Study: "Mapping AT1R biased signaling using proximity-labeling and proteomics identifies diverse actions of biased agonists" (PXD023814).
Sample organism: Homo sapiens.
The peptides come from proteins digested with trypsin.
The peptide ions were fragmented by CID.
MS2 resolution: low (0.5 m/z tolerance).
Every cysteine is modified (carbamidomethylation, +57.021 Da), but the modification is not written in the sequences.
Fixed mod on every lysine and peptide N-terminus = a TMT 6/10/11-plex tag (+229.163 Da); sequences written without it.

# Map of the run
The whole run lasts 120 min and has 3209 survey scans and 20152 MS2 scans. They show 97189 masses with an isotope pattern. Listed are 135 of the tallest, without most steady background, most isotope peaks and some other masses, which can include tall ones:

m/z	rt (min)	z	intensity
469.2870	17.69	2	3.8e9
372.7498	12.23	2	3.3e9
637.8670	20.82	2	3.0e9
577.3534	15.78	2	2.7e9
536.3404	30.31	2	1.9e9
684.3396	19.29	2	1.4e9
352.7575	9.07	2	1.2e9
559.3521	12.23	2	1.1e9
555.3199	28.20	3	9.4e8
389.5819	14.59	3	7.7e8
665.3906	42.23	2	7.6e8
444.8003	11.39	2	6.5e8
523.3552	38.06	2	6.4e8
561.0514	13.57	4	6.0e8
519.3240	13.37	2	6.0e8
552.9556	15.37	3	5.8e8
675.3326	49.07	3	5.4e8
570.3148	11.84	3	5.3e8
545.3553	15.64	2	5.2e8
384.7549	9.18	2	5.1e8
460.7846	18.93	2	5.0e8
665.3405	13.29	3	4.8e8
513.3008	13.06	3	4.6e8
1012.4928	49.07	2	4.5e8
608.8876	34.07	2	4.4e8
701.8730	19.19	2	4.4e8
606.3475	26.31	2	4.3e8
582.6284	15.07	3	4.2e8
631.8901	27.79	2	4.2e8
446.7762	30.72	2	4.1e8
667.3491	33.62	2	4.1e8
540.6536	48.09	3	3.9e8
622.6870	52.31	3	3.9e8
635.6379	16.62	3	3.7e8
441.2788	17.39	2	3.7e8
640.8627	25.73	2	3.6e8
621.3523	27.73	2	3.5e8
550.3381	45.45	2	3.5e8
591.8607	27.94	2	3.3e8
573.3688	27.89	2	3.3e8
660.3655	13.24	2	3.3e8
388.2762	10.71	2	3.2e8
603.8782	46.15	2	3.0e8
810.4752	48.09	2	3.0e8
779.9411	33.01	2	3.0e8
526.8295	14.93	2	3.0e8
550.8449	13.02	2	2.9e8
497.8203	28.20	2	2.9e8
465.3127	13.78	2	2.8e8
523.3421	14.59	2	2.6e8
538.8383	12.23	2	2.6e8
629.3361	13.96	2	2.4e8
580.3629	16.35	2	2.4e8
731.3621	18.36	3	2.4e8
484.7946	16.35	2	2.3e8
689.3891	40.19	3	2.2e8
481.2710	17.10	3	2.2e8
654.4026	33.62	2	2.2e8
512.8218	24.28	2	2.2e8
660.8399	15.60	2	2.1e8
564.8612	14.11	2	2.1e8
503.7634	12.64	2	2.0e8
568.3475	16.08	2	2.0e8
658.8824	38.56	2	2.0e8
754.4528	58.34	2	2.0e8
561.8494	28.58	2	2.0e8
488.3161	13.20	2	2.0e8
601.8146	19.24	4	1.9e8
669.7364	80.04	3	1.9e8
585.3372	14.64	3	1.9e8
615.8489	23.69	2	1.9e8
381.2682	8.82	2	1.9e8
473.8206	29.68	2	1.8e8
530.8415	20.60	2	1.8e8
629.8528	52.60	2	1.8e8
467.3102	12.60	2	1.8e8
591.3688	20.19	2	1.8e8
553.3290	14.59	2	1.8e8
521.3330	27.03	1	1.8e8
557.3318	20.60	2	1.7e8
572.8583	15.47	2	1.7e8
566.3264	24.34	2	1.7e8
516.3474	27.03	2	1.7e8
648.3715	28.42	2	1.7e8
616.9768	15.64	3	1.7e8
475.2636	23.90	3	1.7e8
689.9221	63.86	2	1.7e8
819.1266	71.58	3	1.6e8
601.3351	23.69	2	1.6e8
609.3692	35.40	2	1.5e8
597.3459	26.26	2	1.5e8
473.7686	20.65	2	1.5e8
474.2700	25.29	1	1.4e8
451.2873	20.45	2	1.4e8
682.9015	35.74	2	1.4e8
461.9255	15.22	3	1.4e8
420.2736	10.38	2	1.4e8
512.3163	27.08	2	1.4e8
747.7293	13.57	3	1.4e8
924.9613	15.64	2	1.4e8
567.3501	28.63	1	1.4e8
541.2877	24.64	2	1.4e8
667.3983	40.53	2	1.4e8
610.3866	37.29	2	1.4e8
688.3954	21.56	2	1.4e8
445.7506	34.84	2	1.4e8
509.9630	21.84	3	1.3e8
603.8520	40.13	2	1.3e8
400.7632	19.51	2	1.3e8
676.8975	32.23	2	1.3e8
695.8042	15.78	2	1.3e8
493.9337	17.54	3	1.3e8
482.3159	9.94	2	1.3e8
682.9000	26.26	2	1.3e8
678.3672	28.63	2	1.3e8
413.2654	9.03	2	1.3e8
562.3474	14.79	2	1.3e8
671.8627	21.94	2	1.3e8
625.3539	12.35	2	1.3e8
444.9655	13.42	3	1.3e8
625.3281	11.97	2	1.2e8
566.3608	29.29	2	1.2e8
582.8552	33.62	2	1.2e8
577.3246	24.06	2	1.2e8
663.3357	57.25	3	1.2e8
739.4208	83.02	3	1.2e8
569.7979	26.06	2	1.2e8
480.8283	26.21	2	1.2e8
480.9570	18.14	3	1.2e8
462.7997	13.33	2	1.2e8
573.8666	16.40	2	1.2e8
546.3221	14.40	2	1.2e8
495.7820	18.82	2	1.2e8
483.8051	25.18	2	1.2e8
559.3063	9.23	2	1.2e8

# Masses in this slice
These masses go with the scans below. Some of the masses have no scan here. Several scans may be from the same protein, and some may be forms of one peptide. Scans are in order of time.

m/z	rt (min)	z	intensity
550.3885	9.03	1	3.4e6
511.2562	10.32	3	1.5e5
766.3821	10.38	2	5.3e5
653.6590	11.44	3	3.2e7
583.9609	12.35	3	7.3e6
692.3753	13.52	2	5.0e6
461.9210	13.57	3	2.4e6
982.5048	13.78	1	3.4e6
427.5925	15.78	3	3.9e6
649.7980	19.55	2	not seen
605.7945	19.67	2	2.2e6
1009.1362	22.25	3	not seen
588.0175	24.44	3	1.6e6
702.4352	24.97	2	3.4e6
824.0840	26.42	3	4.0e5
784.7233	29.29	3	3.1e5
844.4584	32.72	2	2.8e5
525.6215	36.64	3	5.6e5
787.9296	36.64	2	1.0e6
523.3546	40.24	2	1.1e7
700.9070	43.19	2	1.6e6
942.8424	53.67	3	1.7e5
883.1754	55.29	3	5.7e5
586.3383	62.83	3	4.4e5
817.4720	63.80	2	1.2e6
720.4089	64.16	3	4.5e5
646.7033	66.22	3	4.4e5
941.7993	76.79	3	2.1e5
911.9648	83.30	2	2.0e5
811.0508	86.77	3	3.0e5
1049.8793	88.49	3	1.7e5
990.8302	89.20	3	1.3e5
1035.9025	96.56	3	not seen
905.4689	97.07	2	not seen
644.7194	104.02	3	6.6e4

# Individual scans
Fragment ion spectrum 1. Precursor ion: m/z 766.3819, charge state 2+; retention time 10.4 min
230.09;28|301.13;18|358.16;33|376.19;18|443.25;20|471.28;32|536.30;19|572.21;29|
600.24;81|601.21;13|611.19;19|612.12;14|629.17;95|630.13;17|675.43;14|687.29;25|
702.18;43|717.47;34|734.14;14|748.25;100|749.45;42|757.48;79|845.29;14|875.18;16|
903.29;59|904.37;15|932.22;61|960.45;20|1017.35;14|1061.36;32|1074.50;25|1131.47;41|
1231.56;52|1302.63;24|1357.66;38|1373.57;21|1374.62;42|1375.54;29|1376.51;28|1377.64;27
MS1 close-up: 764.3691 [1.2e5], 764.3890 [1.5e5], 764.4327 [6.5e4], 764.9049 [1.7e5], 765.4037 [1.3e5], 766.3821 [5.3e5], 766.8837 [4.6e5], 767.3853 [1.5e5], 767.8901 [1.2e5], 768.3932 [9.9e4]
Fragment assignments: 572.21 -> y(6)+, 629.17 -> y(7)+, 845.29 -> y(9)+, 932.22 -> y(10)+, 1061.36 -> y(11)+, 1231.56 -> y(13)+, 301.13 -> b(1)+, 358.16 -> b(2)+, 471.28 -> b(3)+, 600.24 -> b(4)+, 687.29 -> b(5)+, 903.29 -> b(7)+, 960.45 -> b(8)+, 1017.35 -> b(9)+, 1074.50 -> b(10)+, 1131.47 -> b(11)+, 1357.66 -> b(13)+, 611.19 -> y(7)-H2O+, 443.25 -> a(3)+, 757.48 -> p-H2O++, 601.21 -> b(4)+ isotope, 630.13 -> y(7)+ isotope, 904.37 -> b(7)+ isotope
Proposed sequence: AGLESSEGGGGPER
Conf.: very strong

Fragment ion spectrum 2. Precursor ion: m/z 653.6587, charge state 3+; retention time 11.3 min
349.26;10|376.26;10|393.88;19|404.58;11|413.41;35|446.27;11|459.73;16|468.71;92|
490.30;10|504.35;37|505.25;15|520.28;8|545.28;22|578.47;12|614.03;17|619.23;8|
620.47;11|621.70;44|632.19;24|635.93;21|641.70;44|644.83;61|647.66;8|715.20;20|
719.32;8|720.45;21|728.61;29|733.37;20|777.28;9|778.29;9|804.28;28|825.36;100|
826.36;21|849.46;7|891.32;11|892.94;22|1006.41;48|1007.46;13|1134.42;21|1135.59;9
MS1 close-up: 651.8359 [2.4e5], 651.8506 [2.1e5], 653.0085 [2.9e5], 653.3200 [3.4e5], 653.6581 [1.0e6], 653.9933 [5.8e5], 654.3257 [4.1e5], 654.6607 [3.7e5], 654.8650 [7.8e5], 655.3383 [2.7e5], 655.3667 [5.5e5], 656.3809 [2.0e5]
Fragment assignments: 504.35 -> y(4)+, 825.36 -> y(7)+, 413.41 -> y(7)++, 578.47 -> y(10)++, 614.03 -> y(11)++, 446.27 -> b(2)+, 545.28 -> b(3)+, 632.19 -> b(4)+, 733.37 -> b(5)+, 804.28 -> b(6)+, 891.32 -> b(7)+, 1006.41 -> b(8)+, 1134.42 -> b(9)+, 892.94 -> b(15)++, 715.20 -> b(5)-H2O+, 719.32 -> b(12)-H2O++, 728.61 -> b(12)++ or y(6)+, 647.66 -> p-H2O+++, 505.25 -> y(4)+ isotope, 826.36 -> y(7)+ isotope, 1007.46 -> b(8)+ isotope, 1135.59 -> b(9)+ isotope
Proposed sequence: ESVSTASDQPSHSLER
Conf.: very strong

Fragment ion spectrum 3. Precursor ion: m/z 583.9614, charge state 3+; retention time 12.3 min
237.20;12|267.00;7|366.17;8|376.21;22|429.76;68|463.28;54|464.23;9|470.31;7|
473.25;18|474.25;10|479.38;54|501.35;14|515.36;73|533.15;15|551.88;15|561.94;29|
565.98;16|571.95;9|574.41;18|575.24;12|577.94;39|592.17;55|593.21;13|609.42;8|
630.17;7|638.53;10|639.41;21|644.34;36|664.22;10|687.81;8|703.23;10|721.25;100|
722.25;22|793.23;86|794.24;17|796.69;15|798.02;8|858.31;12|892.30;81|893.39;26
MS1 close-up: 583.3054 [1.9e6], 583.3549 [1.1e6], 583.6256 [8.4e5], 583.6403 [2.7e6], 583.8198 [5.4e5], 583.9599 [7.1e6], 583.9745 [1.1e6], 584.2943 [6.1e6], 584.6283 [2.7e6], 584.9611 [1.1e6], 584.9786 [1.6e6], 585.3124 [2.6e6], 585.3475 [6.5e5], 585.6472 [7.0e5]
Fragment assignments: 376.21 -> y(1)+, 463.28 -> y(2)+, 592.17 -> y(3)+, 721.25 -> y(4)+, 858.31 -> y(5)+, 429.76 -> y(5)++, 479.38 -> y(6)++, 609.42 -> y(8)++, 533.15 -> b(3)+, 267.00 -> b(3)++, 664.22 -> b(4)+, 793.23 -> b(5)+, 892.30 -> b(6)+, 515.36 -> b(7)++, 644.34 -> b(9)++, 687.81 -> b(10)++, 703.23 -> y(4)-H2O+, 470.31 -> y(6)-H2O++, 577.94 -> p-H2O+++, 464.23 -> y(2)+ isotope, 593.21 -> y(3)+ isotope, 722.25 -> y(4)+ isotope, 794.24 -> b(5)+ isotope, 893.39 -> b(6)+ isotope
Proposed sequence: SSEMEVHEESK
Conf.: very strong

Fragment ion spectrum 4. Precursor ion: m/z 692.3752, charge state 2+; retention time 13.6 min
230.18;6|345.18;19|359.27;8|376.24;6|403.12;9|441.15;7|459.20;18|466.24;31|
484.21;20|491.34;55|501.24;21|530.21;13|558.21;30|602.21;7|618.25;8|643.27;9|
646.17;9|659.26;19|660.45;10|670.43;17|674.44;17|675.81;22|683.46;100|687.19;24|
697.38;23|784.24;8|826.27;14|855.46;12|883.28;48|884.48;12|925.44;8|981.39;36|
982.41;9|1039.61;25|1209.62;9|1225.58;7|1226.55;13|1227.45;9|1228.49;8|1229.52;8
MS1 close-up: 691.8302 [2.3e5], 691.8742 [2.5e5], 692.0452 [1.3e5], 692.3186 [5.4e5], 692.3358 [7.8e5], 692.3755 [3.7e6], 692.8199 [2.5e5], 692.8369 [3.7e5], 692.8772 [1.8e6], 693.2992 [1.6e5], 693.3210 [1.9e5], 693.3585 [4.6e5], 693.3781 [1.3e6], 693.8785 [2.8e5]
Fragment assignments: 501.24 -> y(4)+, 697.38 -> y(6)+, 826.27 -> y(7)+, 925.44 -> y(8)+, 1039.61 -> y(9)+, 345.18 -> b(1)+, 459.20 -> b(2)+, 558.21 -> b(3)+, 687.19 -> b(4)+, 784.24 -> b(5)+, 883.28 -> b(6)+, 1209.62 -> b(9)+, 484.21 -> y(4)-NH3+, 441.15 -> b(2)-H2O+, 670.43 -> b(4)-NH3+, 530.21 -> a(3)+, 659.26 -> a(4)+, 855.46 -> a(6)+, 683.46 -> p-H2O++
Proposed sequence: DNVEPVPTQR
Conf.: very strong

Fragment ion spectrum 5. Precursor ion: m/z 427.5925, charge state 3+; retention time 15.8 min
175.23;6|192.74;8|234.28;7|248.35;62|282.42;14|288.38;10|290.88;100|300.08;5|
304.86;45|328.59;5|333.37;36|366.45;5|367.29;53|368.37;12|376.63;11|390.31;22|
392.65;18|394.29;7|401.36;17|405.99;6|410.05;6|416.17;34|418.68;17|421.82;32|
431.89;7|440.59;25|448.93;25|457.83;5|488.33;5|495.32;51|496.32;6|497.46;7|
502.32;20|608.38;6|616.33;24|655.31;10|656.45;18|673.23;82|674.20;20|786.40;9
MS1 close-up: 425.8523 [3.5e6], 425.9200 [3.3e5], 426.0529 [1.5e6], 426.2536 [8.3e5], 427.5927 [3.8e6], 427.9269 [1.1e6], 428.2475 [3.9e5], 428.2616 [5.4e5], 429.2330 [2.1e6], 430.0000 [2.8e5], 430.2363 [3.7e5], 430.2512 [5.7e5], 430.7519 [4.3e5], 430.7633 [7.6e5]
Fragment assignments: 175.23 -> y(1)+, 288.38 -> y(2)+, 401.36 -> y(3)+, 502.32 -> y(4)+, 616.33 -> y(5)+, 673.23 -> y(6)+, 786.40 -> y(7)+, 457.83 -> y(8)++, 367.29 -> b(1)+, 495.32 -> b(2)+, 248.35 -> b(2)++, 608.38 -> b(3)+, 304.86 -> b(3)++, 333.37 -> b(4)++, 390.31 -> b(5)++, 440.59 -> b(6)++, 497.46 -> b(7)++, 656.45 -> y(6)-NH3+, 448.93 -> y(8)-H2O++, 431.89 -> b(6)-H2O++, 488.33 -> b(7)-H2O++, 421.82 -> p-H2O+++, 368.37 -> b(1)+ isotope, 496.32 -> b(2)+ isotope, 674.20 -> y(6)+ isotope
Proposed sequence: HQIGNTLIR
Conf.: very strong

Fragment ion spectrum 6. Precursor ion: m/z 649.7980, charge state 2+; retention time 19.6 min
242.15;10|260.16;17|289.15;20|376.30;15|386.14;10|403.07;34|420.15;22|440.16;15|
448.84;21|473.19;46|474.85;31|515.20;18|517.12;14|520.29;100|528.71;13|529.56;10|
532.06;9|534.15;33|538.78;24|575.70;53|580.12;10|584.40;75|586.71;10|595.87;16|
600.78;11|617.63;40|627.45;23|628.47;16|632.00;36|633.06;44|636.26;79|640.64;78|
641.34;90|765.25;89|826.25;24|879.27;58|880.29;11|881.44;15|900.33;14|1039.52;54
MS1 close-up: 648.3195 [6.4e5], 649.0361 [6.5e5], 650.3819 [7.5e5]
Fragment assignments: 260.16 -> y(2)+, 420.15 -> y(3)+, 534.15 -> y(4)+, 826.25 -> y(6)+, 473.19 -> b(3)+, 636.26 -> b(4)+, 765.25 -> b(5)+, 879.27 -> b(6)+, 1039.52 -> b(7)+, 242.15 -> y(2)-H2O+, 403.07 -> y(3)-NH3+, 517.12 -> y(4)-NH3+, 640.64 -> p-H2O++
Proposed sequence: DGAYENCQL
Conf.: very strong

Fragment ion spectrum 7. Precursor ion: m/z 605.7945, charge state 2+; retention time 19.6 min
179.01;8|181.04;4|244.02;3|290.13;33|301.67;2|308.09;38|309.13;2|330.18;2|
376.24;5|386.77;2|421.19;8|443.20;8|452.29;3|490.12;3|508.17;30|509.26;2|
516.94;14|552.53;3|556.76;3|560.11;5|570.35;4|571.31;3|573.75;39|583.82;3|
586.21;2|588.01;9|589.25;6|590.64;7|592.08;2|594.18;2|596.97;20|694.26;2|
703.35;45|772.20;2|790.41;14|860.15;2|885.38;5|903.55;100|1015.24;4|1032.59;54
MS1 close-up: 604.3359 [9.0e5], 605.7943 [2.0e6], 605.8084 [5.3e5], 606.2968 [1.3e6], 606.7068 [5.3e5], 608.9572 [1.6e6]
Fragment assignments: 179.01 -> y(1)+, 308.09 -> y(2)+, 421.19 -> y(3)+, 508.17 -> y(4)+, 694.26 -> y(6)+, 703.35 -> b(5)+, 790.41 -> b(6)+, 903.55 -> b(7)+, 1032.59 -> b(8)+, 490.12 -> y(4)-H2O+, 586.21 -> b(4)-H2O+, 885.38 -> b(7)-H2O+, 596.97 -> p-H2O++, 509.26 -> y(4)+ isotope
Proposed sequence: EGTSVSLEC
Conf.: weak
Competing matches: EGTSVSIEC, weak
Mass alone cannot separate the I and L versions.

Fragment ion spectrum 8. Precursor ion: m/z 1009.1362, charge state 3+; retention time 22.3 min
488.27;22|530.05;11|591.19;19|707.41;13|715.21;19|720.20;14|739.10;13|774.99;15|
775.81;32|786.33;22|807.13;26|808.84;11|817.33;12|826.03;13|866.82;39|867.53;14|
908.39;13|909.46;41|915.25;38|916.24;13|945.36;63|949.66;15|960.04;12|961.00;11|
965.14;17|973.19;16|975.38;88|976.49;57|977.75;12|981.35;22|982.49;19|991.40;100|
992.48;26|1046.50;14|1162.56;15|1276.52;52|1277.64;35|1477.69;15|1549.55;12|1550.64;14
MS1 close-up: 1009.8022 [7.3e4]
Fragment assignments: 591.19 -> y(3)+, 720.20 -> y(4)+, 807.13 -> y(5)+, 975.38 -> y(7)+, 488.27 -> y(7)++, 1046.50 -> y(8)+, 1276.52 -> y(10)+, 739.10 -> y(12)++, 530.05 -> b(3)+, 715.21 -> b(5)+, 786.33 -> b(6)+, 915.25 -> b(7)+, 1162.56 -> b(9)+, 1549.55 -> b(12)+, 775.81 -> b(12)++, 826.03 -> b(13)++, 981.35 -> b(16)-H2O++, 916.24 -> b(7)+ isotope, 976.49 -> y(7)+ isotope, 1277.64 -> y(10)+ isotope, 1550.64 -> b(12)+ isotope
Proposed sequence: NDAGQAECSCQVTVDDAPASENTK
Conf.: very strong

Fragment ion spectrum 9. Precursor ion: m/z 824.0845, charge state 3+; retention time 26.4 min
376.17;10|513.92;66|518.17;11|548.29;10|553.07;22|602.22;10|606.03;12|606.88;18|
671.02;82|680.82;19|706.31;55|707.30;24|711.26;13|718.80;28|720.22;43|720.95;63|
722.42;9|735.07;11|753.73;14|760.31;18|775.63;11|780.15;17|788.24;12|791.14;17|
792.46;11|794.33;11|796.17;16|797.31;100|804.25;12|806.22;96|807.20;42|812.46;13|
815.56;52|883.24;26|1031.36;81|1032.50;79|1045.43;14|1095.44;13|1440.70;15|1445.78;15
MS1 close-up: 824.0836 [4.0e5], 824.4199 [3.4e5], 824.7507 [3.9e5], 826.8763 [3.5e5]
Fragment assignments: 518.17 -> y(5)+, 706.31 -> y(7)+, 1031.36 -> y(10)+, 815.56 -> y(16)++, 513.92 -> b(7)++, 671.02 -> b(10)++, 720.22 -> b(11)++, 883.24 -> b(14)++, 804.25 -> y(8)-NH3+, 812.46 -> a(5)+, 711.26 -> b(4)+ or b(11)-H2O++, 707.30 -> y(7)+ isotope
Proposed sequence: DRPLEADGQEVPLDTSGSQAR
Conf.: strong

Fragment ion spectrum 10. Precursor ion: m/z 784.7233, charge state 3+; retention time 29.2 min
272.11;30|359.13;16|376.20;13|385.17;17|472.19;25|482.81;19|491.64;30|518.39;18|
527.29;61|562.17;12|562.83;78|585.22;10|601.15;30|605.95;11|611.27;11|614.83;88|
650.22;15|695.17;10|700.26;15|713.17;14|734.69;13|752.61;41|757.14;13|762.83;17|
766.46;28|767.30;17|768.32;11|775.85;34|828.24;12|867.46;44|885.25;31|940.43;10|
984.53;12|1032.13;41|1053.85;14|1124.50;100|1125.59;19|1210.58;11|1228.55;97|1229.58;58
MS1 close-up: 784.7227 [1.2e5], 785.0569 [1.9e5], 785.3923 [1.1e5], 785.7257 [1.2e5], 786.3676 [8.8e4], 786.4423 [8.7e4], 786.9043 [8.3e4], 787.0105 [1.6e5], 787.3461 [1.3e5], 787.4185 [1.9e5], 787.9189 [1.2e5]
Fragment assignments: 272.11 -> y(2)+, 385.17 -> y(3)+, 472.19 -> y(4)+, 601.15 -> y(5)+, 700.26 -> y(6)+, 1228.55 -> y(12)+, 614.83 -> y(12)++, 650.22 -> y(13)++, 734.69 -> y(15)++, 762.83 -> y(16)++, 359.13 -> b(1)+, 585.22 -> b(3)+, 713.17 -> b(4)+, 828.24 -> b(5)+, 885.25 -> b(6)+, 491.64 -> b(7)++, 527.29 -> b(8)++, 1124.50 -> b(9)+, 562.83 -> b(9)++, 611.27 -> b(10)++, 984.53 -> b(18)++, 605.95 -> y(12)-H2O++, 867.46 -> b(16)-H2O++, 1032.13 -> b(19)-H2O++, 695.17 -> b(12)-H2O++ or b(4)-H2O+, 1125.59 -> b(9)+ isotope, 1229.58 -> y(12)+ isotope
Proposed sequence: EPEQDGPAAPADGSTVESLPR
Conf.: very strong

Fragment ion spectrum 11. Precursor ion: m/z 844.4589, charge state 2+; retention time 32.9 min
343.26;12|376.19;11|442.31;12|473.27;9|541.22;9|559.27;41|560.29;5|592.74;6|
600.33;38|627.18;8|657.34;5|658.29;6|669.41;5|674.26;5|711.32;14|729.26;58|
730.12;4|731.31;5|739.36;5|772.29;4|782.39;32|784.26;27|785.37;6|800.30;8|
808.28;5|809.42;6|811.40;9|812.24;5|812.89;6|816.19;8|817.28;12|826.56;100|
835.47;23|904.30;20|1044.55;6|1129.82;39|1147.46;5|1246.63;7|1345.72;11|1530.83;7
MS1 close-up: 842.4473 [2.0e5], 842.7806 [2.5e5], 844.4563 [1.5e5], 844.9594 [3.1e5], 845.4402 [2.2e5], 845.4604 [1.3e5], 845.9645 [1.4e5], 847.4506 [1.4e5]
Fragment assignments: 559.27 -> y(5)+, 674.26 -> y(6)+, 904.30 -> y(8)+, 1147.46 -> y(10)+, 1246.63 -> y(11)+, 1345.72 -> y(12)+, 343.26 -> b(1)+, 442.31 -> b(2)+, 669.41 -> b(4)+, 784.26 -> b(5)+, 1129.82 -> b(8)+, 657.34 -> y(6)-NH3+, 541.22 -> b(3)+ or y(5)-H2O+, 835.47 -> p-H2O++, 560.29 -> y(5)+ isotope
Proposed sequence: IVVQDTEDGVVER
Conf.: very strong

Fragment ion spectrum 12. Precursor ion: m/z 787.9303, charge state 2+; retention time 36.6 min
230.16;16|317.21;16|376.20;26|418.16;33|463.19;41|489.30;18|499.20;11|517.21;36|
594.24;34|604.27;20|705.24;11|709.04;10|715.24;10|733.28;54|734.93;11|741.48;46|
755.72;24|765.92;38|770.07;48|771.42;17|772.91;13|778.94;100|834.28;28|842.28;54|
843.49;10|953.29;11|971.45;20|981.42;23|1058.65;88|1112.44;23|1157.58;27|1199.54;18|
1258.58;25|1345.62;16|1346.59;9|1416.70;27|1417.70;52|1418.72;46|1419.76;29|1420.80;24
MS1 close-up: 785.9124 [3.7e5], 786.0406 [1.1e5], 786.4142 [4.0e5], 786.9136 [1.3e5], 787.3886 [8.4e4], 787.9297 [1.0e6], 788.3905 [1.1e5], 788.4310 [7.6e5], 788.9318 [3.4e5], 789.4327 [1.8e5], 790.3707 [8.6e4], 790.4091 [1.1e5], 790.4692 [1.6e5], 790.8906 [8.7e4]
Fragment assignments: 376.20 -> y(1)+, 463.19 -> y(2)+, 594.24 -> y(3)+, 741.48 -> y(4)+, 842.28 -> y(5)+, 971.45 -> y(6)+, 1058.65 -> y(7)+, 1157.58 -> y(8)+, 1258.58 -> y(9)+, 317.21 -> b(1)+, 418.16 -> b(2)+, 517.21 -> b(3)+, 604.27 -> b(4)+, 733.28 -> b(5)+, 834.28 -> b(6)+, 981.42 -> b(7)+, 1112.44 -> b(8)+, 1199.54 -> b(9)+, 499.20 -> b(3)-H2O+, 715.24 -> b(5)-H2O+, 489.30 -> a(3)+, 778.94 -> p-H2O++
Proposed sequence: STVSETFMSK
Conf.: very strong

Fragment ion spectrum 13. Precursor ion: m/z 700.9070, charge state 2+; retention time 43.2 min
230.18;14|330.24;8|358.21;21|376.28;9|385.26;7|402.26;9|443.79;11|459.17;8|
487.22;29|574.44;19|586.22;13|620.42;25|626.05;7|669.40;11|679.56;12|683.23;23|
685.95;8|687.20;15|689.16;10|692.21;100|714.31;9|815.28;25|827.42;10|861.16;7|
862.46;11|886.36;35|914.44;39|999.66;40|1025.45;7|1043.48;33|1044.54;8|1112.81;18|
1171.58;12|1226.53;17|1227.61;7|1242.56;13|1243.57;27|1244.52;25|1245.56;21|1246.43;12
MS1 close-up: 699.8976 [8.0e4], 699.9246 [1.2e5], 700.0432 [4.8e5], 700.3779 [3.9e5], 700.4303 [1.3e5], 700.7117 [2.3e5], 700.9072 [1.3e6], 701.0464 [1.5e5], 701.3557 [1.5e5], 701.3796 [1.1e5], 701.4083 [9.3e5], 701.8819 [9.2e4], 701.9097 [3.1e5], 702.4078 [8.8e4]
Fragment assignments: 402.26 -> y(3)+, 586.22 -> y(5)+, 714.31 -> y(6)+, 827.42 -> y(7)+, 914.44 -> y(8)+, 1043.48 -> y(9)+, 358.21 -> b(1)+, 487.22 -> b(2)+, 574.44 -> b(3)+, 687.20 -> b(4)+, 815.28 -> b(5)+, 886.36 -> b(6)+, 999.66 -> b(7)+, 1112.81 -> b(8)+, 1226.53 -> b(9)+, 385.26 -> y(3)-NH3+, 1025.45 -> y(9)-H2O+, 669.40 -> b(4)-H2O+, 330.24 -> a(1)+, 459.17 -> a(2)+, 692.21 -> p-H2O++, 1044.54 -> y(9)+ isotope, 1227.61 -> b(9)+ isotope
Proposed sequence: QESLQAILNR
Conf.: very strong

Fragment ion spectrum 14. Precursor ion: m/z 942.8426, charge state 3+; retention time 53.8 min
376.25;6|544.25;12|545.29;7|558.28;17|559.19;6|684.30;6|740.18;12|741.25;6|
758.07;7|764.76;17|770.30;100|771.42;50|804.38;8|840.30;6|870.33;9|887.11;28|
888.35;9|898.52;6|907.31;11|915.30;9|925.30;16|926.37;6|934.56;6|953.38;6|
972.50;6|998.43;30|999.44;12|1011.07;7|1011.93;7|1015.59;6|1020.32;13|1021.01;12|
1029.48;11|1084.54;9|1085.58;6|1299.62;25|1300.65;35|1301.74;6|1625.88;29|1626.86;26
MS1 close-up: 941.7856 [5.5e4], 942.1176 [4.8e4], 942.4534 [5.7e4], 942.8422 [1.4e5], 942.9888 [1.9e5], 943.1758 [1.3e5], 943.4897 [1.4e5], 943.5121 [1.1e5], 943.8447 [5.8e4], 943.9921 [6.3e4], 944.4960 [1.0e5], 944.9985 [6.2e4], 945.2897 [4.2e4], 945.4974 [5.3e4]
Fragment assignments: 376.25 -> y(1)+, 544.25 -> y(3)+, 770.30 -> y(5)+, 764.76 -> y(13)++, 558.28 -> b(3)+, 840.30 -> b(6)+, 1299.62 -> b(10)+, 972.50 -> b(17)++, 1029.48 -> b(18)++, 684.30 -> a(5)+, 1084.54 -> y(8)+ or b(8)+, 559.19 -> b(3)+ isotope, 771.42 -> y(5)+ isotope
Proposed sequence: LSQPGQLMSQPSTASNSLPEPAK
Conf.: strong

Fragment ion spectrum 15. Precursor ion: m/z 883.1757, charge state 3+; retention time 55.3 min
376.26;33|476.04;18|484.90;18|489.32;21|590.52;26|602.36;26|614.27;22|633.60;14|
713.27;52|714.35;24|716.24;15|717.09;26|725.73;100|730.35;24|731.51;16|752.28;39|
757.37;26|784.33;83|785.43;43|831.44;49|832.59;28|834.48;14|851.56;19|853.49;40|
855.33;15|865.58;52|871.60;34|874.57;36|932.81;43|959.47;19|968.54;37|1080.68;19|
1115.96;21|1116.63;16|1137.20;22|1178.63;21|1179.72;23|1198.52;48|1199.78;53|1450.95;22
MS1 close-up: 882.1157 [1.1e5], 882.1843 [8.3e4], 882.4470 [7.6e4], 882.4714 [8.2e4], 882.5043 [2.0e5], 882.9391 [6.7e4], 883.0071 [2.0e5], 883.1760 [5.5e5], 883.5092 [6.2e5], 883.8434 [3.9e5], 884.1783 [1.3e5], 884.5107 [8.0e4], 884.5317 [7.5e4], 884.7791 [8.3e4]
Fragment assignments: 376.26 -> y(1)+, 489.32 -> y(2)+, 602.36 -> y(3)+, 730.35 -> y(4)+, 831.44 -> y(5)+, 968.54 -> y(6)+, 484.90 -> y(6)++, 1178.63 -> y(8)+, 633.60 -> y(9)++, 725.73 -> y(11)++, 932.81 -> y(15)++, 1115.96 -> y(19)++, 614.27 -> b(4)+, 713.27 -> b(5)+, 784.33 -> b(6)+, 1198.52 -> b(10)+, 714.35 -> b(5)+ isotope, 785.43 -> b(6)+ isotope, 832.59 -> y(5)+ isotope
Proposed sequence: TSPVVAPTSEPSSPLHTQLLK
Conf.: very strong

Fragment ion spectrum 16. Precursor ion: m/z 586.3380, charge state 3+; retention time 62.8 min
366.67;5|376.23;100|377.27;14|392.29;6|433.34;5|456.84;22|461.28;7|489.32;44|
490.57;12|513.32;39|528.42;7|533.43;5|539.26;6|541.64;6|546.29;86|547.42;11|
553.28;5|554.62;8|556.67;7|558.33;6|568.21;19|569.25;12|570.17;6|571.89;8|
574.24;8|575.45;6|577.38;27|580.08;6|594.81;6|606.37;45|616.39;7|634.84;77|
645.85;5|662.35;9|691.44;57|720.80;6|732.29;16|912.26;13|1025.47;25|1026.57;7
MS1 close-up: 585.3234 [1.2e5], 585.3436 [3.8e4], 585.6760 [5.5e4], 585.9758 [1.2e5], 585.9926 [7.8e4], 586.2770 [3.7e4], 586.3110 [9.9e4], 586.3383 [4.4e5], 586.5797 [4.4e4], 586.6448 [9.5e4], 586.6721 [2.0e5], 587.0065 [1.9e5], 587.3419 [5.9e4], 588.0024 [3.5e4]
Fragment assignments: 376.23 -> y(1)+, 489.32 -> y(2)+, 546.29 -> y(3)+, 732.29 -> y(4)+, 366.67 -> y(4)++, 392.29 -> b(5)++, 912.26 -> b(6)+, 456.84 -> b(6)++, 1025.47 -> b(7)+, 513.32 -> b(7)++, 606.37 -> b(8)++, 634.84 -> b(9)++, 691.44 -> b(10)++, 539.26 -> b(3)-NH3+, 377.27 -> y(1)+ isotope, 547.42 -> y(3)+ isotope, 1026.57 -> b(7)+ isotope
Proposed sequence: DPNQVELWGLK
Conf.: very strong

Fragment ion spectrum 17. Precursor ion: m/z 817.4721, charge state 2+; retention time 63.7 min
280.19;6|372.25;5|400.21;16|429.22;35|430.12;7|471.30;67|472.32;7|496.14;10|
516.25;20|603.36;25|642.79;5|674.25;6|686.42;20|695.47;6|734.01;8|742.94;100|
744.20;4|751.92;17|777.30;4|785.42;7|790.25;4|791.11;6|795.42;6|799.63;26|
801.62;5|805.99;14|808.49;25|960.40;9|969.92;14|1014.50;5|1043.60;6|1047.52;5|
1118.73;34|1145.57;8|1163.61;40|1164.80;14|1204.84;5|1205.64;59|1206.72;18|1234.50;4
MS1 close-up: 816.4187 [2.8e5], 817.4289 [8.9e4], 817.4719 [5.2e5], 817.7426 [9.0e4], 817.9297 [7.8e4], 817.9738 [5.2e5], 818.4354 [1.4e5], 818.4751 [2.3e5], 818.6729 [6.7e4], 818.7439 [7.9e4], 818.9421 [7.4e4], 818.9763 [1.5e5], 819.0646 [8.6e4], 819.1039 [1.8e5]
Fragment assignments: 429.22 -> y(4)+, 516.25 -> y(5)+, 674.25 -> y(7)+, 1163.61 -> y(12)+, 1234.50 -> y(13)+, 400.21 -> b(2)+, 471.30 -> b(3)+, 960.40 -> b(8)+, 1047.52 -> b(9)+, 1118.73 -> b(10)+, 1205.64 -> b(11)+, 1145.57 -> y(12)-H2O+, 372.25 -> a(2)+, 808.49 -> p-H2O++, 430.12 -> y(4)+ isotope, 472.32 -> b(3)+ isotope, 1164.80 -> y(12)+ isotope, 1206.72 -> b(11)+ isotope
Proposed sequence: GLAPPPPTSASPSLL
Conf.: very strong

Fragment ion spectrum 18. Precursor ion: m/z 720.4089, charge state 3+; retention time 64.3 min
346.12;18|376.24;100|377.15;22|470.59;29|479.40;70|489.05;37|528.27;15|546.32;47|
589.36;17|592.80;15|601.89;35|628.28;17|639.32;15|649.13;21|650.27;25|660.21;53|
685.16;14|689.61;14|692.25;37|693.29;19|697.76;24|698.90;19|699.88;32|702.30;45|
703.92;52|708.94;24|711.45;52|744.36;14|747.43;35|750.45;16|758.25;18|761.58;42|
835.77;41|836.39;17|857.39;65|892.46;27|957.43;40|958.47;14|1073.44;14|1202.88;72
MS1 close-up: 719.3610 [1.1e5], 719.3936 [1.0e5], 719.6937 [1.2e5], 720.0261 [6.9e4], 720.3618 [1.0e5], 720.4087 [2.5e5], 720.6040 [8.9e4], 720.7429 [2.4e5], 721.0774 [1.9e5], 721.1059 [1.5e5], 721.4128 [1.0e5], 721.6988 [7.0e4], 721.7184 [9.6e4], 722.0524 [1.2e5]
Fragment assignments: 376.24 -> y(1)+, 489.05 -> y(2)+, 546.32 -> y(3)+, 660.21 -> y(4)+, 761.58 -> y(5)+, 957.43 -> y(7)+, 479.40 -> y(7)++, 857.39 -> b(5)+, 1073.44 -> b(7)+, 601.89 -> b(8)++, 650.27 -> b(9)++, 699.88 -> b(10)++, 750.45 -> b(11)++, 835.77 -> b(13)++, 744.36 -> y(5)-NH3+, 628.28 -> b(3)-NH3+, 592.80 -> b(8)-H2O++, 528.27 -> y(3)-H2O+ or b(7)-H2O++, 758.25 -> b(4)+ or y(12)++, 892.46 -> b(14)++ or y(14)-H2O++, 377.15 -> y(1)+ isotope, 958.47 -> y(7)+ isotope
Proposed sequence: QWTLVSEEPVTNGLK
Conf.: very strong

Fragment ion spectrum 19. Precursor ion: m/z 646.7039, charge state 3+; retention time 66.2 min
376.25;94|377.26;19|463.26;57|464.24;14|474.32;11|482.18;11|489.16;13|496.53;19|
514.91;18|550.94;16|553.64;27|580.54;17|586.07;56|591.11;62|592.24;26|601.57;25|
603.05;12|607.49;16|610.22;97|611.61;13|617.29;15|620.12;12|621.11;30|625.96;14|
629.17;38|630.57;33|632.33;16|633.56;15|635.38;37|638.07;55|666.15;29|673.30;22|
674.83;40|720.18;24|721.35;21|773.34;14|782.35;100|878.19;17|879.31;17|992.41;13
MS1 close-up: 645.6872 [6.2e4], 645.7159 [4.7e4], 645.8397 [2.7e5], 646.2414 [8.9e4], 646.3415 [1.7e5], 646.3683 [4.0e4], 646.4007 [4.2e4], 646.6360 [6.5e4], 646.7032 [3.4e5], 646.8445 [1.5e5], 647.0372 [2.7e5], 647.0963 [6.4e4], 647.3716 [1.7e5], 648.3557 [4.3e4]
Fragment assignments: 376.25 -> y(1)+, 463.26 -> y(2)+, 720.18 -> y(4)+, 474.32 -> y(6)++, 630.57 -> y(9)++, 878.19 -> b(6)+, 496.53 -> b(7)++, 553.64 -> b(8)++, 610.22 -> b(9)++, 782.35 -> b(12)++, 591.11 -> y(3)+ or b(3)+, 674.83 -> y(10)++ or b(10)++, 377.26 -> y(1)+ isotope, 464.24 -> y(2)+ isotope
Proposed sequence: TFLSAELNLEQSK
Conf.: very strong

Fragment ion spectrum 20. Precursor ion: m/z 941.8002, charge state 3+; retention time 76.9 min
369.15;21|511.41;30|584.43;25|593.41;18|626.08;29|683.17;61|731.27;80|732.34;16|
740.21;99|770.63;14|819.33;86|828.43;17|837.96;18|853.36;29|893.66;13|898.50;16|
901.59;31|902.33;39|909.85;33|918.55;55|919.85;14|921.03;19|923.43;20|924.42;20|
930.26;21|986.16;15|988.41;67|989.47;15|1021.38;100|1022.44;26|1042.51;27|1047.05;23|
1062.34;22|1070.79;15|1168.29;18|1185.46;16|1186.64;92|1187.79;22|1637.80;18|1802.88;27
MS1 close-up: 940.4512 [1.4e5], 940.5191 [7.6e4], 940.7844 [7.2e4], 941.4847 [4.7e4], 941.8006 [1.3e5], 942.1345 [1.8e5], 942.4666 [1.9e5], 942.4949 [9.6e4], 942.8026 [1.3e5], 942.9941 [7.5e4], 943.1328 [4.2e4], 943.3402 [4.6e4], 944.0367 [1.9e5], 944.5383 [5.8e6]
Fragment assignments: 369.15 -> y(3)+, 626.08 -> y(5)+, 683.17 -> y(6)+, 740.21 -> y(7)+, 853.36 -> y(8)+, 1021.38 -> y(10)+, 511.41 -> y(10)++, 819.33 -> y(15)++, 918.55 -> y(17)++, 1047.05 -> y(19)++, 584.43 -> b(4)+, 731.27 -> b(5)+, 988.41 -> b(7)+, 1186.64 -> b(9)+, 1802.88 -> b(14)+, 902.33 -> b(14)++, 986.16 -> b(16)++, 1042.51 -> b(17)++, 1070.79 -> b(18)++, 770.63 -> y(14)++ or b(12)++, 828.43 -> b(6)+ or b(13)++, 1637.80 -> y(15)+ or b(13)-H2O+, 732.34 -> b(5)+ isotope, 989.47 -> b(7)+ isotope, 1022.44 -> y(10)+ isotope, 1187.79 -> b(9)+ isotope
Proposed sequence: PLGSFPCPTPQEDFPALGGPCPPR
Conf.: very strong

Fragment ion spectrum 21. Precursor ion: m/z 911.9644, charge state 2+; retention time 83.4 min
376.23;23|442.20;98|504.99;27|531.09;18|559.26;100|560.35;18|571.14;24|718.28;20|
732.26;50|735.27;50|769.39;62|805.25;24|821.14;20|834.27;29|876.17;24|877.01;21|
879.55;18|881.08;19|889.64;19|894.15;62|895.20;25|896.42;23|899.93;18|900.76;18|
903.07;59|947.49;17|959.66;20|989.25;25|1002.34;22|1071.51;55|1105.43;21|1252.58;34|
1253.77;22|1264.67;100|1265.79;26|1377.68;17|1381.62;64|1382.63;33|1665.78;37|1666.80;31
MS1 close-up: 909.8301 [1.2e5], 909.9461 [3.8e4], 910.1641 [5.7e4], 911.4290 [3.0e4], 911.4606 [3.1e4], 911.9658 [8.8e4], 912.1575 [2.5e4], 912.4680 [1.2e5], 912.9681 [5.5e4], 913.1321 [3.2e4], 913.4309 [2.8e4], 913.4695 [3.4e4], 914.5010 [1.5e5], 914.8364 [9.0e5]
Fragment assignments: 559.26 -> y(5)+, 834.27 -> y(7)+, 947.49 -> y(8)+, 1105.43 -> y(10)+, 1252.58 -> y(11)+, 1381.62 -> y(12)+, 442.20 -> b(2)+, 571.14 -> b(3)+, 718.28 -> b(4)+, 805.25 -> b(5)+, 876.17 -> b(6)+, 989.25 -> b(7)+, 1264.67 -> b(9)+, 1377.68 -> b(10)+, 903.07 -> p-H2O++, 560.35 -> y(5)+ isotope, 1253.77 -> y(11)+ isotope, 1265.79 -> b(9)+ isotope, 1382.63 -> y(12)+ isotope
Proposed sequence: PDEFSALCDLLGTR
Conf.: very strong

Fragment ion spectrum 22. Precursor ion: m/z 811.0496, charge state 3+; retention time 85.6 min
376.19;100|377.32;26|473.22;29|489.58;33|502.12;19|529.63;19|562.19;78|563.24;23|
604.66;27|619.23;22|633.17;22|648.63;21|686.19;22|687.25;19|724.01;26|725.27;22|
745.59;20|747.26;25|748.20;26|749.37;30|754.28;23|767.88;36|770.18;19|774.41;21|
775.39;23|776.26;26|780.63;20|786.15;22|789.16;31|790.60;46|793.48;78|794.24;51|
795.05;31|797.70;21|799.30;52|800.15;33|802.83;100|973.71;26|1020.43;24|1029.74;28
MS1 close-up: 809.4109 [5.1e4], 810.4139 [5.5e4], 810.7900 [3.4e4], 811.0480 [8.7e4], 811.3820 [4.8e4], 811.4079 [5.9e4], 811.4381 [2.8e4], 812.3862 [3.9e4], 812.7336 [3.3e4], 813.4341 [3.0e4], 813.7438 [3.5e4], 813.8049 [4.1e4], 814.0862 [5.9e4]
Fragment assignments: none
Proposed sequence: no reliable match

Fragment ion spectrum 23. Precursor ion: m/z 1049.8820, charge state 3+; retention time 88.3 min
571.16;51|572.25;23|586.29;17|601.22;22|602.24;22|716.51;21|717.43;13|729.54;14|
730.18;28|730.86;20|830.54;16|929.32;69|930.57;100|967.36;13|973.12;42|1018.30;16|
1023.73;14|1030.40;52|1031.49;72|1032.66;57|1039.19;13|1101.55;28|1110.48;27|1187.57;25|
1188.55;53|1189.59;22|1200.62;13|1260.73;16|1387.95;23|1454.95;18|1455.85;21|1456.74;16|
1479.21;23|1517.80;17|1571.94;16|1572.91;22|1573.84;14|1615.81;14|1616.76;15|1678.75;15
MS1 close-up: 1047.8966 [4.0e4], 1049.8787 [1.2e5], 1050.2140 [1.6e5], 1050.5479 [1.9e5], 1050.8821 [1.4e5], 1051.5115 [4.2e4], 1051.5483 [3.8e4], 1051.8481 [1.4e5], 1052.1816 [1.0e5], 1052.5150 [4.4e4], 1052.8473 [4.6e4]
Fragment assignments: 571.16 -> y(5)+, 929.32 -> y(8)+, 1030.40 -> y(9)+, 586.29 -> b(4)+, 1018.30 -> b(8)+, 1571.94 -> b(13)+, 572.25 -> y(5)+ isotope
Proposed sequence: SGVISDTELQQALSNGTWTPFNPVTVR via the M+1 peak
Conf.: weak
Competing matches: SGVISDTELQ[Deamidated]QALSNGTWTPFNPVTVR, very weak; SGVISDTELQQALSN[Deamidated]GTWTPFNPVTVR, very weak; SGVISDTELQQALSNGTWTPFN[Deamidated]PVTVR, very weak

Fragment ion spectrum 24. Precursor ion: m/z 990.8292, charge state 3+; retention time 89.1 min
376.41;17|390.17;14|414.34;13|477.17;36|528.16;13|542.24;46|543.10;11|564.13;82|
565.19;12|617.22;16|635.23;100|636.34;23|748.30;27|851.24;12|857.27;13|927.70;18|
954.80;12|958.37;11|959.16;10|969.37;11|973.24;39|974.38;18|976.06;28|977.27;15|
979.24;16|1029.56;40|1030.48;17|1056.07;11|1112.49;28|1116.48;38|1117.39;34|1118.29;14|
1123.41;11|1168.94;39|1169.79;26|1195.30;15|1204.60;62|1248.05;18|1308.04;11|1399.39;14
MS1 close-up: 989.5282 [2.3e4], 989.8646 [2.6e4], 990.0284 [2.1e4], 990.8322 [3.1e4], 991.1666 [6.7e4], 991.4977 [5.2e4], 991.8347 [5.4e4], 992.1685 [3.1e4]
Fragment assignments: 390.17 -> y(3)+, 477.17 -> y(4)+, 564.13 -> y(5)+, 635.23 -> y(6)+, 748.30 -> y(7)+, 927.70 -> y(16)++, 414.34 -> b(2)+, 542.24 -> b(3)+, 857.27 -> b(6)+, 1029.56 -> b(8)+, 1116.48 -> b(9)+, 851.24 -> b(14)++, 1112.49 -> b(18)++, 1168.94 -> b(19)++, 1204.60 -> b(20)++, 1248.05 -> b(21)++, 617.22 -> y(6)-H2O+, 1195.30 -> b(20)-H2O++, 958.37 -> b(7)+ or y(9)-H2O+, 1123.41 -> y(10)+ or y(20)++, 543.10 -> b(3)+ isotope, 565.19 -> y(5)+ isotope, 636.34 -> y(6)+ isotope, 1030.48 -> b(8)+ isotope
Proposed sequence: IAQPSMTASPQTEEFFDLIASSQSR
Conf.: very strong

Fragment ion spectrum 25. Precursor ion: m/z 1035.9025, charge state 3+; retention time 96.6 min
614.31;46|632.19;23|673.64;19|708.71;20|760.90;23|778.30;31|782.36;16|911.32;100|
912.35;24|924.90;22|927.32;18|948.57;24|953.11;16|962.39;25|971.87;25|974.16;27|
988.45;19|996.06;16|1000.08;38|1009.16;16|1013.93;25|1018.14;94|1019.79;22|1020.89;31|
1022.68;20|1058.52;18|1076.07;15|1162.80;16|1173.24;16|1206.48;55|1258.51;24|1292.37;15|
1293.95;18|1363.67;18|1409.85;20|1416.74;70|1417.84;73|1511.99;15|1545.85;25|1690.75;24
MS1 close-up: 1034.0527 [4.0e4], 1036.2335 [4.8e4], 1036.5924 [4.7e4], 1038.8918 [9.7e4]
Fragment assignments: 778.30 -> y(6)+, 1206.48 -> y(10)+, 1416.74 -> y(12)+, 708.71 -> y(12)++, 1545.85 -> y(13)+, 1162.80 -> y(21)++, 614.31 -> b(4)+, 782.36 -> b(6)+, 911.32 -> b(7)+, 632.19 -> y(5)-H2O+, 912.35 -> b(7)+ isotope, 1417.84 -> y(12)+ isotope
Proposed sequence: LATVPAEPPAGLLTEPLPAMEQQTVFR
Conf.: strong

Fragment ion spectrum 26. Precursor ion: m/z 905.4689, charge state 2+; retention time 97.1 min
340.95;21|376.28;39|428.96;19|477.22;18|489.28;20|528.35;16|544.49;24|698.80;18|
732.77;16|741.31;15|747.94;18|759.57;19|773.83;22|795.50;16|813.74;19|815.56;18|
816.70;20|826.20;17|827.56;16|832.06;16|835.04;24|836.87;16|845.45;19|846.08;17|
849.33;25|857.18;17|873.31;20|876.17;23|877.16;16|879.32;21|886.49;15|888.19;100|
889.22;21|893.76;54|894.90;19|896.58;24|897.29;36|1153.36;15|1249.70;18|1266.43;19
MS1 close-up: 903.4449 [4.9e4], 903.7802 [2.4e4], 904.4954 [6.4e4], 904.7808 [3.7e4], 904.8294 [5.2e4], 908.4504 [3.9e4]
Fragment assignments: none
Proposed sequence: none found

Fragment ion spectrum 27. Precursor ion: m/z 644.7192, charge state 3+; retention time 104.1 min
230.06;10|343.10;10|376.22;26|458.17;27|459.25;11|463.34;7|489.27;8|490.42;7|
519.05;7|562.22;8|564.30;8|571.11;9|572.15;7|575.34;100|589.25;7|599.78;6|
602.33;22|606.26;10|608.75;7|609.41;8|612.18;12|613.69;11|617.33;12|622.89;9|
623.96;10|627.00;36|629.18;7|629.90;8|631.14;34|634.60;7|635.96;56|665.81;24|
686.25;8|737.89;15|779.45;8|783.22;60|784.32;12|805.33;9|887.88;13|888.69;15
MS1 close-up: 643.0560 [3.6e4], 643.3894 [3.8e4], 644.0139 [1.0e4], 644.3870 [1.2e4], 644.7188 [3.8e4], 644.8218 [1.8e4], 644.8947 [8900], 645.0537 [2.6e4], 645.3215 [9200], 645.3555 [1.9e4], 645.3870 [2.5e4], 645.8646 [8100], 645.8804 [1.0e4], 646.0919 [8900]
Fragment assignments: 376.22 -> y(1)+, 489.27 -> y(2)+, 602.33 -> y(3)+, 519.05 -> y(7)++, 575.34 -> y(8)++, 737.89 -> y(11)++, 343.10 -> b(1)+, 458.17 -> b(2)+, 783.22 -> b(5)+, 665.81 -> b(10)++, 623.96 -> y(9)-H2O++, 459.25 -> b(2)+ isotope, 784.32 -> b(5)+ isotope
Proposed sequence: LDLPDLPLSDILK and a sodium ion in place of a proton (+21.982 Da), position not fixed by the fragments
Conf.: strong

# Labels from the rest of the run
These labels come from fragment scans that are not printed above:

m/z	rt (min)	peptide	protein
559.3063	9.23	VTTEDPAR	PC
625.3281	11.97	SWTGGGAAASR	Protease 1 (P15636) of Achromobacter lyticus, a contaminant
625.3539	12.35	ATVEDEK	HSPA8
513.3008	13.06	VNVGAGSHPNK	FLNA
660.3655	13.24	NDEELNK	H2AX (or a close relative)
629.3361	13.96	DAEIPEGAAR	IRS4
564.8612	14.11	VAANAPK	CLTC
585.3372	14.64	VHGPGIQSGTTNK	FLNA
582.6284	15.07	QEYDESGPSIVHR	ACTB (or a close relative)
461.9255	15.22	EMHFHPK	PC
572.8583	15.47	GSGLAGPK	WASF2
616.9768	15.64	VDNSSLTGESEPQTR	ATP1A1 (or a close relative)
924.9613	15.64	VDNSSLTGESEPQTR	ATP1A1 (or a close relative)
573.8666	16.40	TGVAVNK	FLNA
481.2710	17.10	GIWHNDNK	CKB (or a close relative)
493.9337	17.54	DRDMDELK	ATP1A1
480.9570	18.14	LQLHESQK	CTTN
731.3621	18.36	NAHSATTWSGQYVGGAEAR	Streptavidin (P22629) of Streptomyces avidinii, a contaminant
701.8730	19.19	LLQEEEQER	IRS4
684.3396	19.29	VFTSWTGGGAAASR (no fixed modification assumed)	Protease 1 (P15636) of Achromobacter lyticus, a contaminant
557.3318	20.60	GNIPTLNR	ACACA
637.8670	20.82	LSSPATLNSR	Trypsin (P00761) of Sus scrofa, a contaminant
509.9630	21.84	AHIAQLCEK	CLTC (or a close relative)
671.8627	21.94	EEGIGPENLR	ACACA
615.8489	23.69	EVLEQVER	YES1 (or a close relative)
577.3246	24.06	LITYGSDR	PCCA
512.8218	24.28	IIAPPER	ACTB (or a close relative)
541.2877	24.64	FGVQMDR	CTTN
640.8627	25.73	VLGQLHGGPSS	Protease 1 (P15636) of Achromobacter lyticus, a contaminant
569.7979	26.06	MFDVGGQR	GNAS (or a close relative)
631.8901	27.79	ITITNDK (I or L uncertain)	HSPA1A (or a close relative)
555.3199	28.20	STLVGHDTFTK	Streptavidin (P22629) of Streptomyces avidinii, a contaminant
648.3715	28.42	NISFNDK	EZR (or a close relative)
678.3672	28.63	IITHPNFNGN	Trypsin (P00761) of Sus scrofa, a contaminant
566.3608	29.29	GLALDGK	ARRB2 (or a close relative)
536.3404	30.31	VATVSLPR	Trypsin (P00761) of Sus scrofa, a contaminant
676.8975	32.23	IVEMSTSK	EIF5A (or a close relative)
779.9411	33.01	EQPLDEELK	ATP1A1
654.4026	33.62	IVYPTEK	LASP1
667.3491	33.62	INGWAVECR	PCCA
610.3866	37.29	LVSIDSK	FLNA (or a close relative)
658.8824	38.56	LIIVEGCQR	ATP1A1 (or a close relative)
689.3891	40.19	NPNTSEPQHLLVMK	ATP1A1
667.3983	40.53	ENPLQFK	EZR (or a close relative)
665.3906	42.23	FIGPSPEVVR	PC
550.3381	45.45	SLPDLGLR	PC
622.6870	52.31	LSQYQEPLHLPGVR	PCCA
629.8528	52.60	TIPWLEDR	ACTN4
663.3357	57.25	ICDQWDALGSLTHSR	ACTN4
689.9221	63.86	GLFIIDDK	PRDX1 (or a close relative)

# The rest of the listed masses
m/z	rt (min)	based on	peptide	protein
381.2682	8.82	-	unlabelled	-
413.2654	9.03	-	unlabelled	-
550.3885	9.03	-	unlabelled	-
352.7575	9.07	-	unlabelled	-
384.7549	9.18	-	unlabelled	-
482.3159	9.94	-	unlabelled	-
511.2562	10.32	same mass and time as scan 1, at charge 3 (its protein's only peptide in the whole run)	AGLESSEGGGGPER	SCD5 (rests on one peptide)
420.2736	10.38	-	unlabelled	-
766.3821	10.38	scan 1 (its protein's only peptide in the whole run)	AGLESSEGGGGPER	SCD5 (rests on one peptide)
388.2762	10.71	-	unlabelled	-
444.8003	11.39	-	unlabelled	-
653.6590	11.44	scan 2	ESVSTASDQPSHSLER	PARD3
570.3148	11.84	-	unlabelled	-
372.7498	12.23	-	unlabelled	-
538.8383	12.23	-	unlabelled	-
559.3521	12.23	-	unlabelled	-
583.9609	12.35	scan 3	SSEMEVHEESK	PHACTR4
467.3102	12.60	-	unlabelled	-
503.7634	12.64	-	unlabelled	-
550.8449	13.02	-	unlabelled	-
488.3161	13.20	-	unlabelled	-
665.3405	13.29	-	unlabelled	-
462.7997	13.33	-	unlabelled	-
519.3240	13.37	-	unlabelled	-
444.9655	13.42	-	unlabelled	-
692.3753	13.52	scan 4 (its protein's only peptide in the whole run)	DNVEPVPTQR	CDON (rests on one peptide)
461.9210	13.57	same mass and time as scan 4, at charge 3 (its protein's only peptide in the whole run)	DNVEPVPTQR	CDON (rests on one peptide)
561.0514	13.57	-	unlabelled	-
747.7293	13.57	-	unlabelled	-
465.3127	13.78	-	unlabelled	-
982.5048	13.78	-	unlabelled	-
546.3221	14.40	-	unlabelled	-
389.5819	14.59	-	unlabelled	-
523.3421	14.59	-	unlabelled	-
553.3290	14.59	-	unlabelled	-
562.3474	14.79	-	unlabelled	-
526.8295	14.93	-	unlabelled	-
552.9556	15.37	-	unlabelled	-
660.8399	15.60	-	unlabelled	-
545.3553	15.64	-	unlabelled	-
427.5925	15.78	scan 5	HQIGNTLIR	PHACTR4
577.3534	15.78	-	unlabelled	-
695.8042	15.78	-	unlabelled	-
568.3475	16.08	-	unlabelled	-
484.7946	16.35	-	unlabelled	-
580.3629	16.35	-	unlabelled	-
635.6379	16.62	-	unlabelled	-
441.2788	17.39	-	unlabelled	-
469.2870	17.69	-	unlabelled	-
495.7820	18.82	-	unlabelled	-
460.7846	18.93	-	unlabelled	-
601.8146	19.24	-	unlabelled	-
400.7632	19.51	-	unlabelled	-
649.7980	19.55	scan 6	DGAYENCQL	MFAP3
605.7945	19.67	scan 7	EGTSVSLEC (I or L uncertain)	MFAP3 (or a close relative)
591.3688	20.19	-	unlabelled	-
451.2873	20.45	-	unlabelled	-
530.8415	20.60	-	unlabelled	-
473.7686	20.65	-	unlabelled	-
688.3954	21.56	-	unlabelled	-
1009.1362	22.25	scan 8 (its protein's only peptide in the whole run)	NDAGQAECSCQVTVDDAPASENTK	MYLK (rests on one peptide)
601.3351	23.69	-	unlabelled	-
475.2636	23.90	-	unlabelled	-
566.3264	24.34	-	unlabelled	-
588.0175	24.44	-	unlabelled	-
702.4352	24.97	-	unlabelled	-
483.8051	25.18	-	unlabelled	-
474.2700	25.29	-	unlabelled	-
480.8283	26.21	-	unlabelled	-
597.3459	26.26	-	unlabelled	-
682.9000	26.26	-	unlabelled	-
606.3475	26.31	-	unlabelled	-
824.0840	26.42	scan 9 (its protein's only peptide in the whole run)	DRPLEADGQEVPLDTSGSQAR	CAMKK2 (rests on one peptide)
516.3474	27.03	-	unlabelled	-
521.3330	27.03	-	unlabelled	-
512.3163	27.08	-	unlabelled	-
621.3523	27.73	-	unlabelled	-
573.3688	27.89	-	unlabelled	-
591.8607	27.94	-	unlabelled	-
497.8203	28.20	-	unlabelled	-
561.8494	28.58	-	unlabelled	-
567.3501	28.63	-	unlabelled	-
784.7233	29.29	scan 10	EPEQDGPAAPADGSTVESLPR	PPP1R13B
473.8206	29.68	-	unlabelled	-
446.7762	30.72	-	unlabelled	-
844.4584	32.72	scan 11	IVVQDTEDGVVER	SRGAP2
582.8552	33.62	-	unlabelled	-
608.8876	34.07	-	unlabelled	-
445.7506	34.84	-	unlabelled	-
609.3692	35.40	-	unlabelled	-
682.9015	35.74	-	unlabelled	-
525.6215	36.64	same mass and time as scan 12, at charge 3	STVSETFMSK	SRGAP2 (or a close relative)
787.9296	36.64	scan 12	STVSETFMSK	SRGAP2 (or a close relative)
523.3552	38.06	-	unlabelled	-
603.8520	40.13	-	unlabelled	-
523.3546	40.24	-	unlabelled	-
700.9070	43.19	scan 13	QESLQAILNR	MACF1
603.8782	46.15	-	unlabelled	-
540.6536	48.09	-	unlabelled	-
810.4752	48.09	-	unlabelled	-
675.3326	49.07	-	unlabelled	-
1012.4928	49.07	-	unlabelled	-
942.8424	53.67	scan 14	LSQPGQLMSQPSTASNSLPEPAK	IKBKB
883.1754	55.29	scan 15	TSPVVAPTSEPSSPLHTQLLK	SRGAP2
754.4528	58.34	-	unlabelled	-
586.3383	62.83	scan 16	DPNQVELWGLK	SPINT1
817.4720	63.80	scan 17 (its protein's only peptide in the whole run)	GLAPPPPTSASPSLL	WIPF2 (rests on one peptide)
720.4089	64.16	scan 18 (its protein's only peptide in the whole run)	QWTLVSEEPVTNGLK	VANGL2 (rests on one peptide)
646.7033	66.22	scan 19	TFLSAELNLEQSK	SRGAP2 (or a close relative)
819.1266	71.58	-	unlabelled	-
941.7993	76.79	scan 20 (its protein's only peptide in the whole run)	PLGSFPCPTPQEDFPALGGPCPPR	ZNF598 (rests on one peptide)
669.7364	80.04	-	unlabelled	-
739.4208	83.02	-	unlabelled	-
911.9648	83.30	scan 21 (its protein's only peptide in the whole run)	PDEFSALCDLLGTR	SEC31A (rests on one peptide)
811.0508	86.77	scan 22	unlabelled	-
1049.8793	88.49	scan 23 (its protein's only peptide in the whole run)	SGVISDTELQQALSNGTWTPFNPVTVR via the M+1 peak (modification uncertain)	PDCD6 (rests on one peptide)
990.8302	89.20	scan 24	IAQPSMTASPQTEEFFDLIASSQSR	GPSM1
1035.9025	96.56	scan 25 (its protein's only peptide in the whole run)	LATVPAEPPAGLLTEPLPAMEQQTVFR	ATG2A (rests on one peptide)
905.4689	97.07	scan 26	unlabelled	-
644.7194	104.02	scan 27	LDLPDLPLSDILK, carrying a sodium ion in place of a proton (+21.982 Da) at an undetermined site	SPECC1

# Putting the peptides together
- Scans 3 and 5: 2 peptides of Phosphatase and actin regulator 4 (PHACTR4, Q8IZ21). These scans cover residues 579-587 and 684-694 of its 702 residues.
- Scans 6 and 7: 2 peptides of Microfibril-associated glycoprotein 3 (MFAP3, P55082). These scans cover residues 65-73 and 354-362 of its 362 residues. 1 of the peptides could also come from a close relative.
- Scans 11, 12, 15 and 19: 4 peptides of SLIT-ROBO Rho GTPase-activating protein 2 (SRGAP2, O75044). These scans cover residues 294-306, 424-433, 782-794 and 982-1002 of its 1071 residues. 2 of the peptides could also come from a close relative.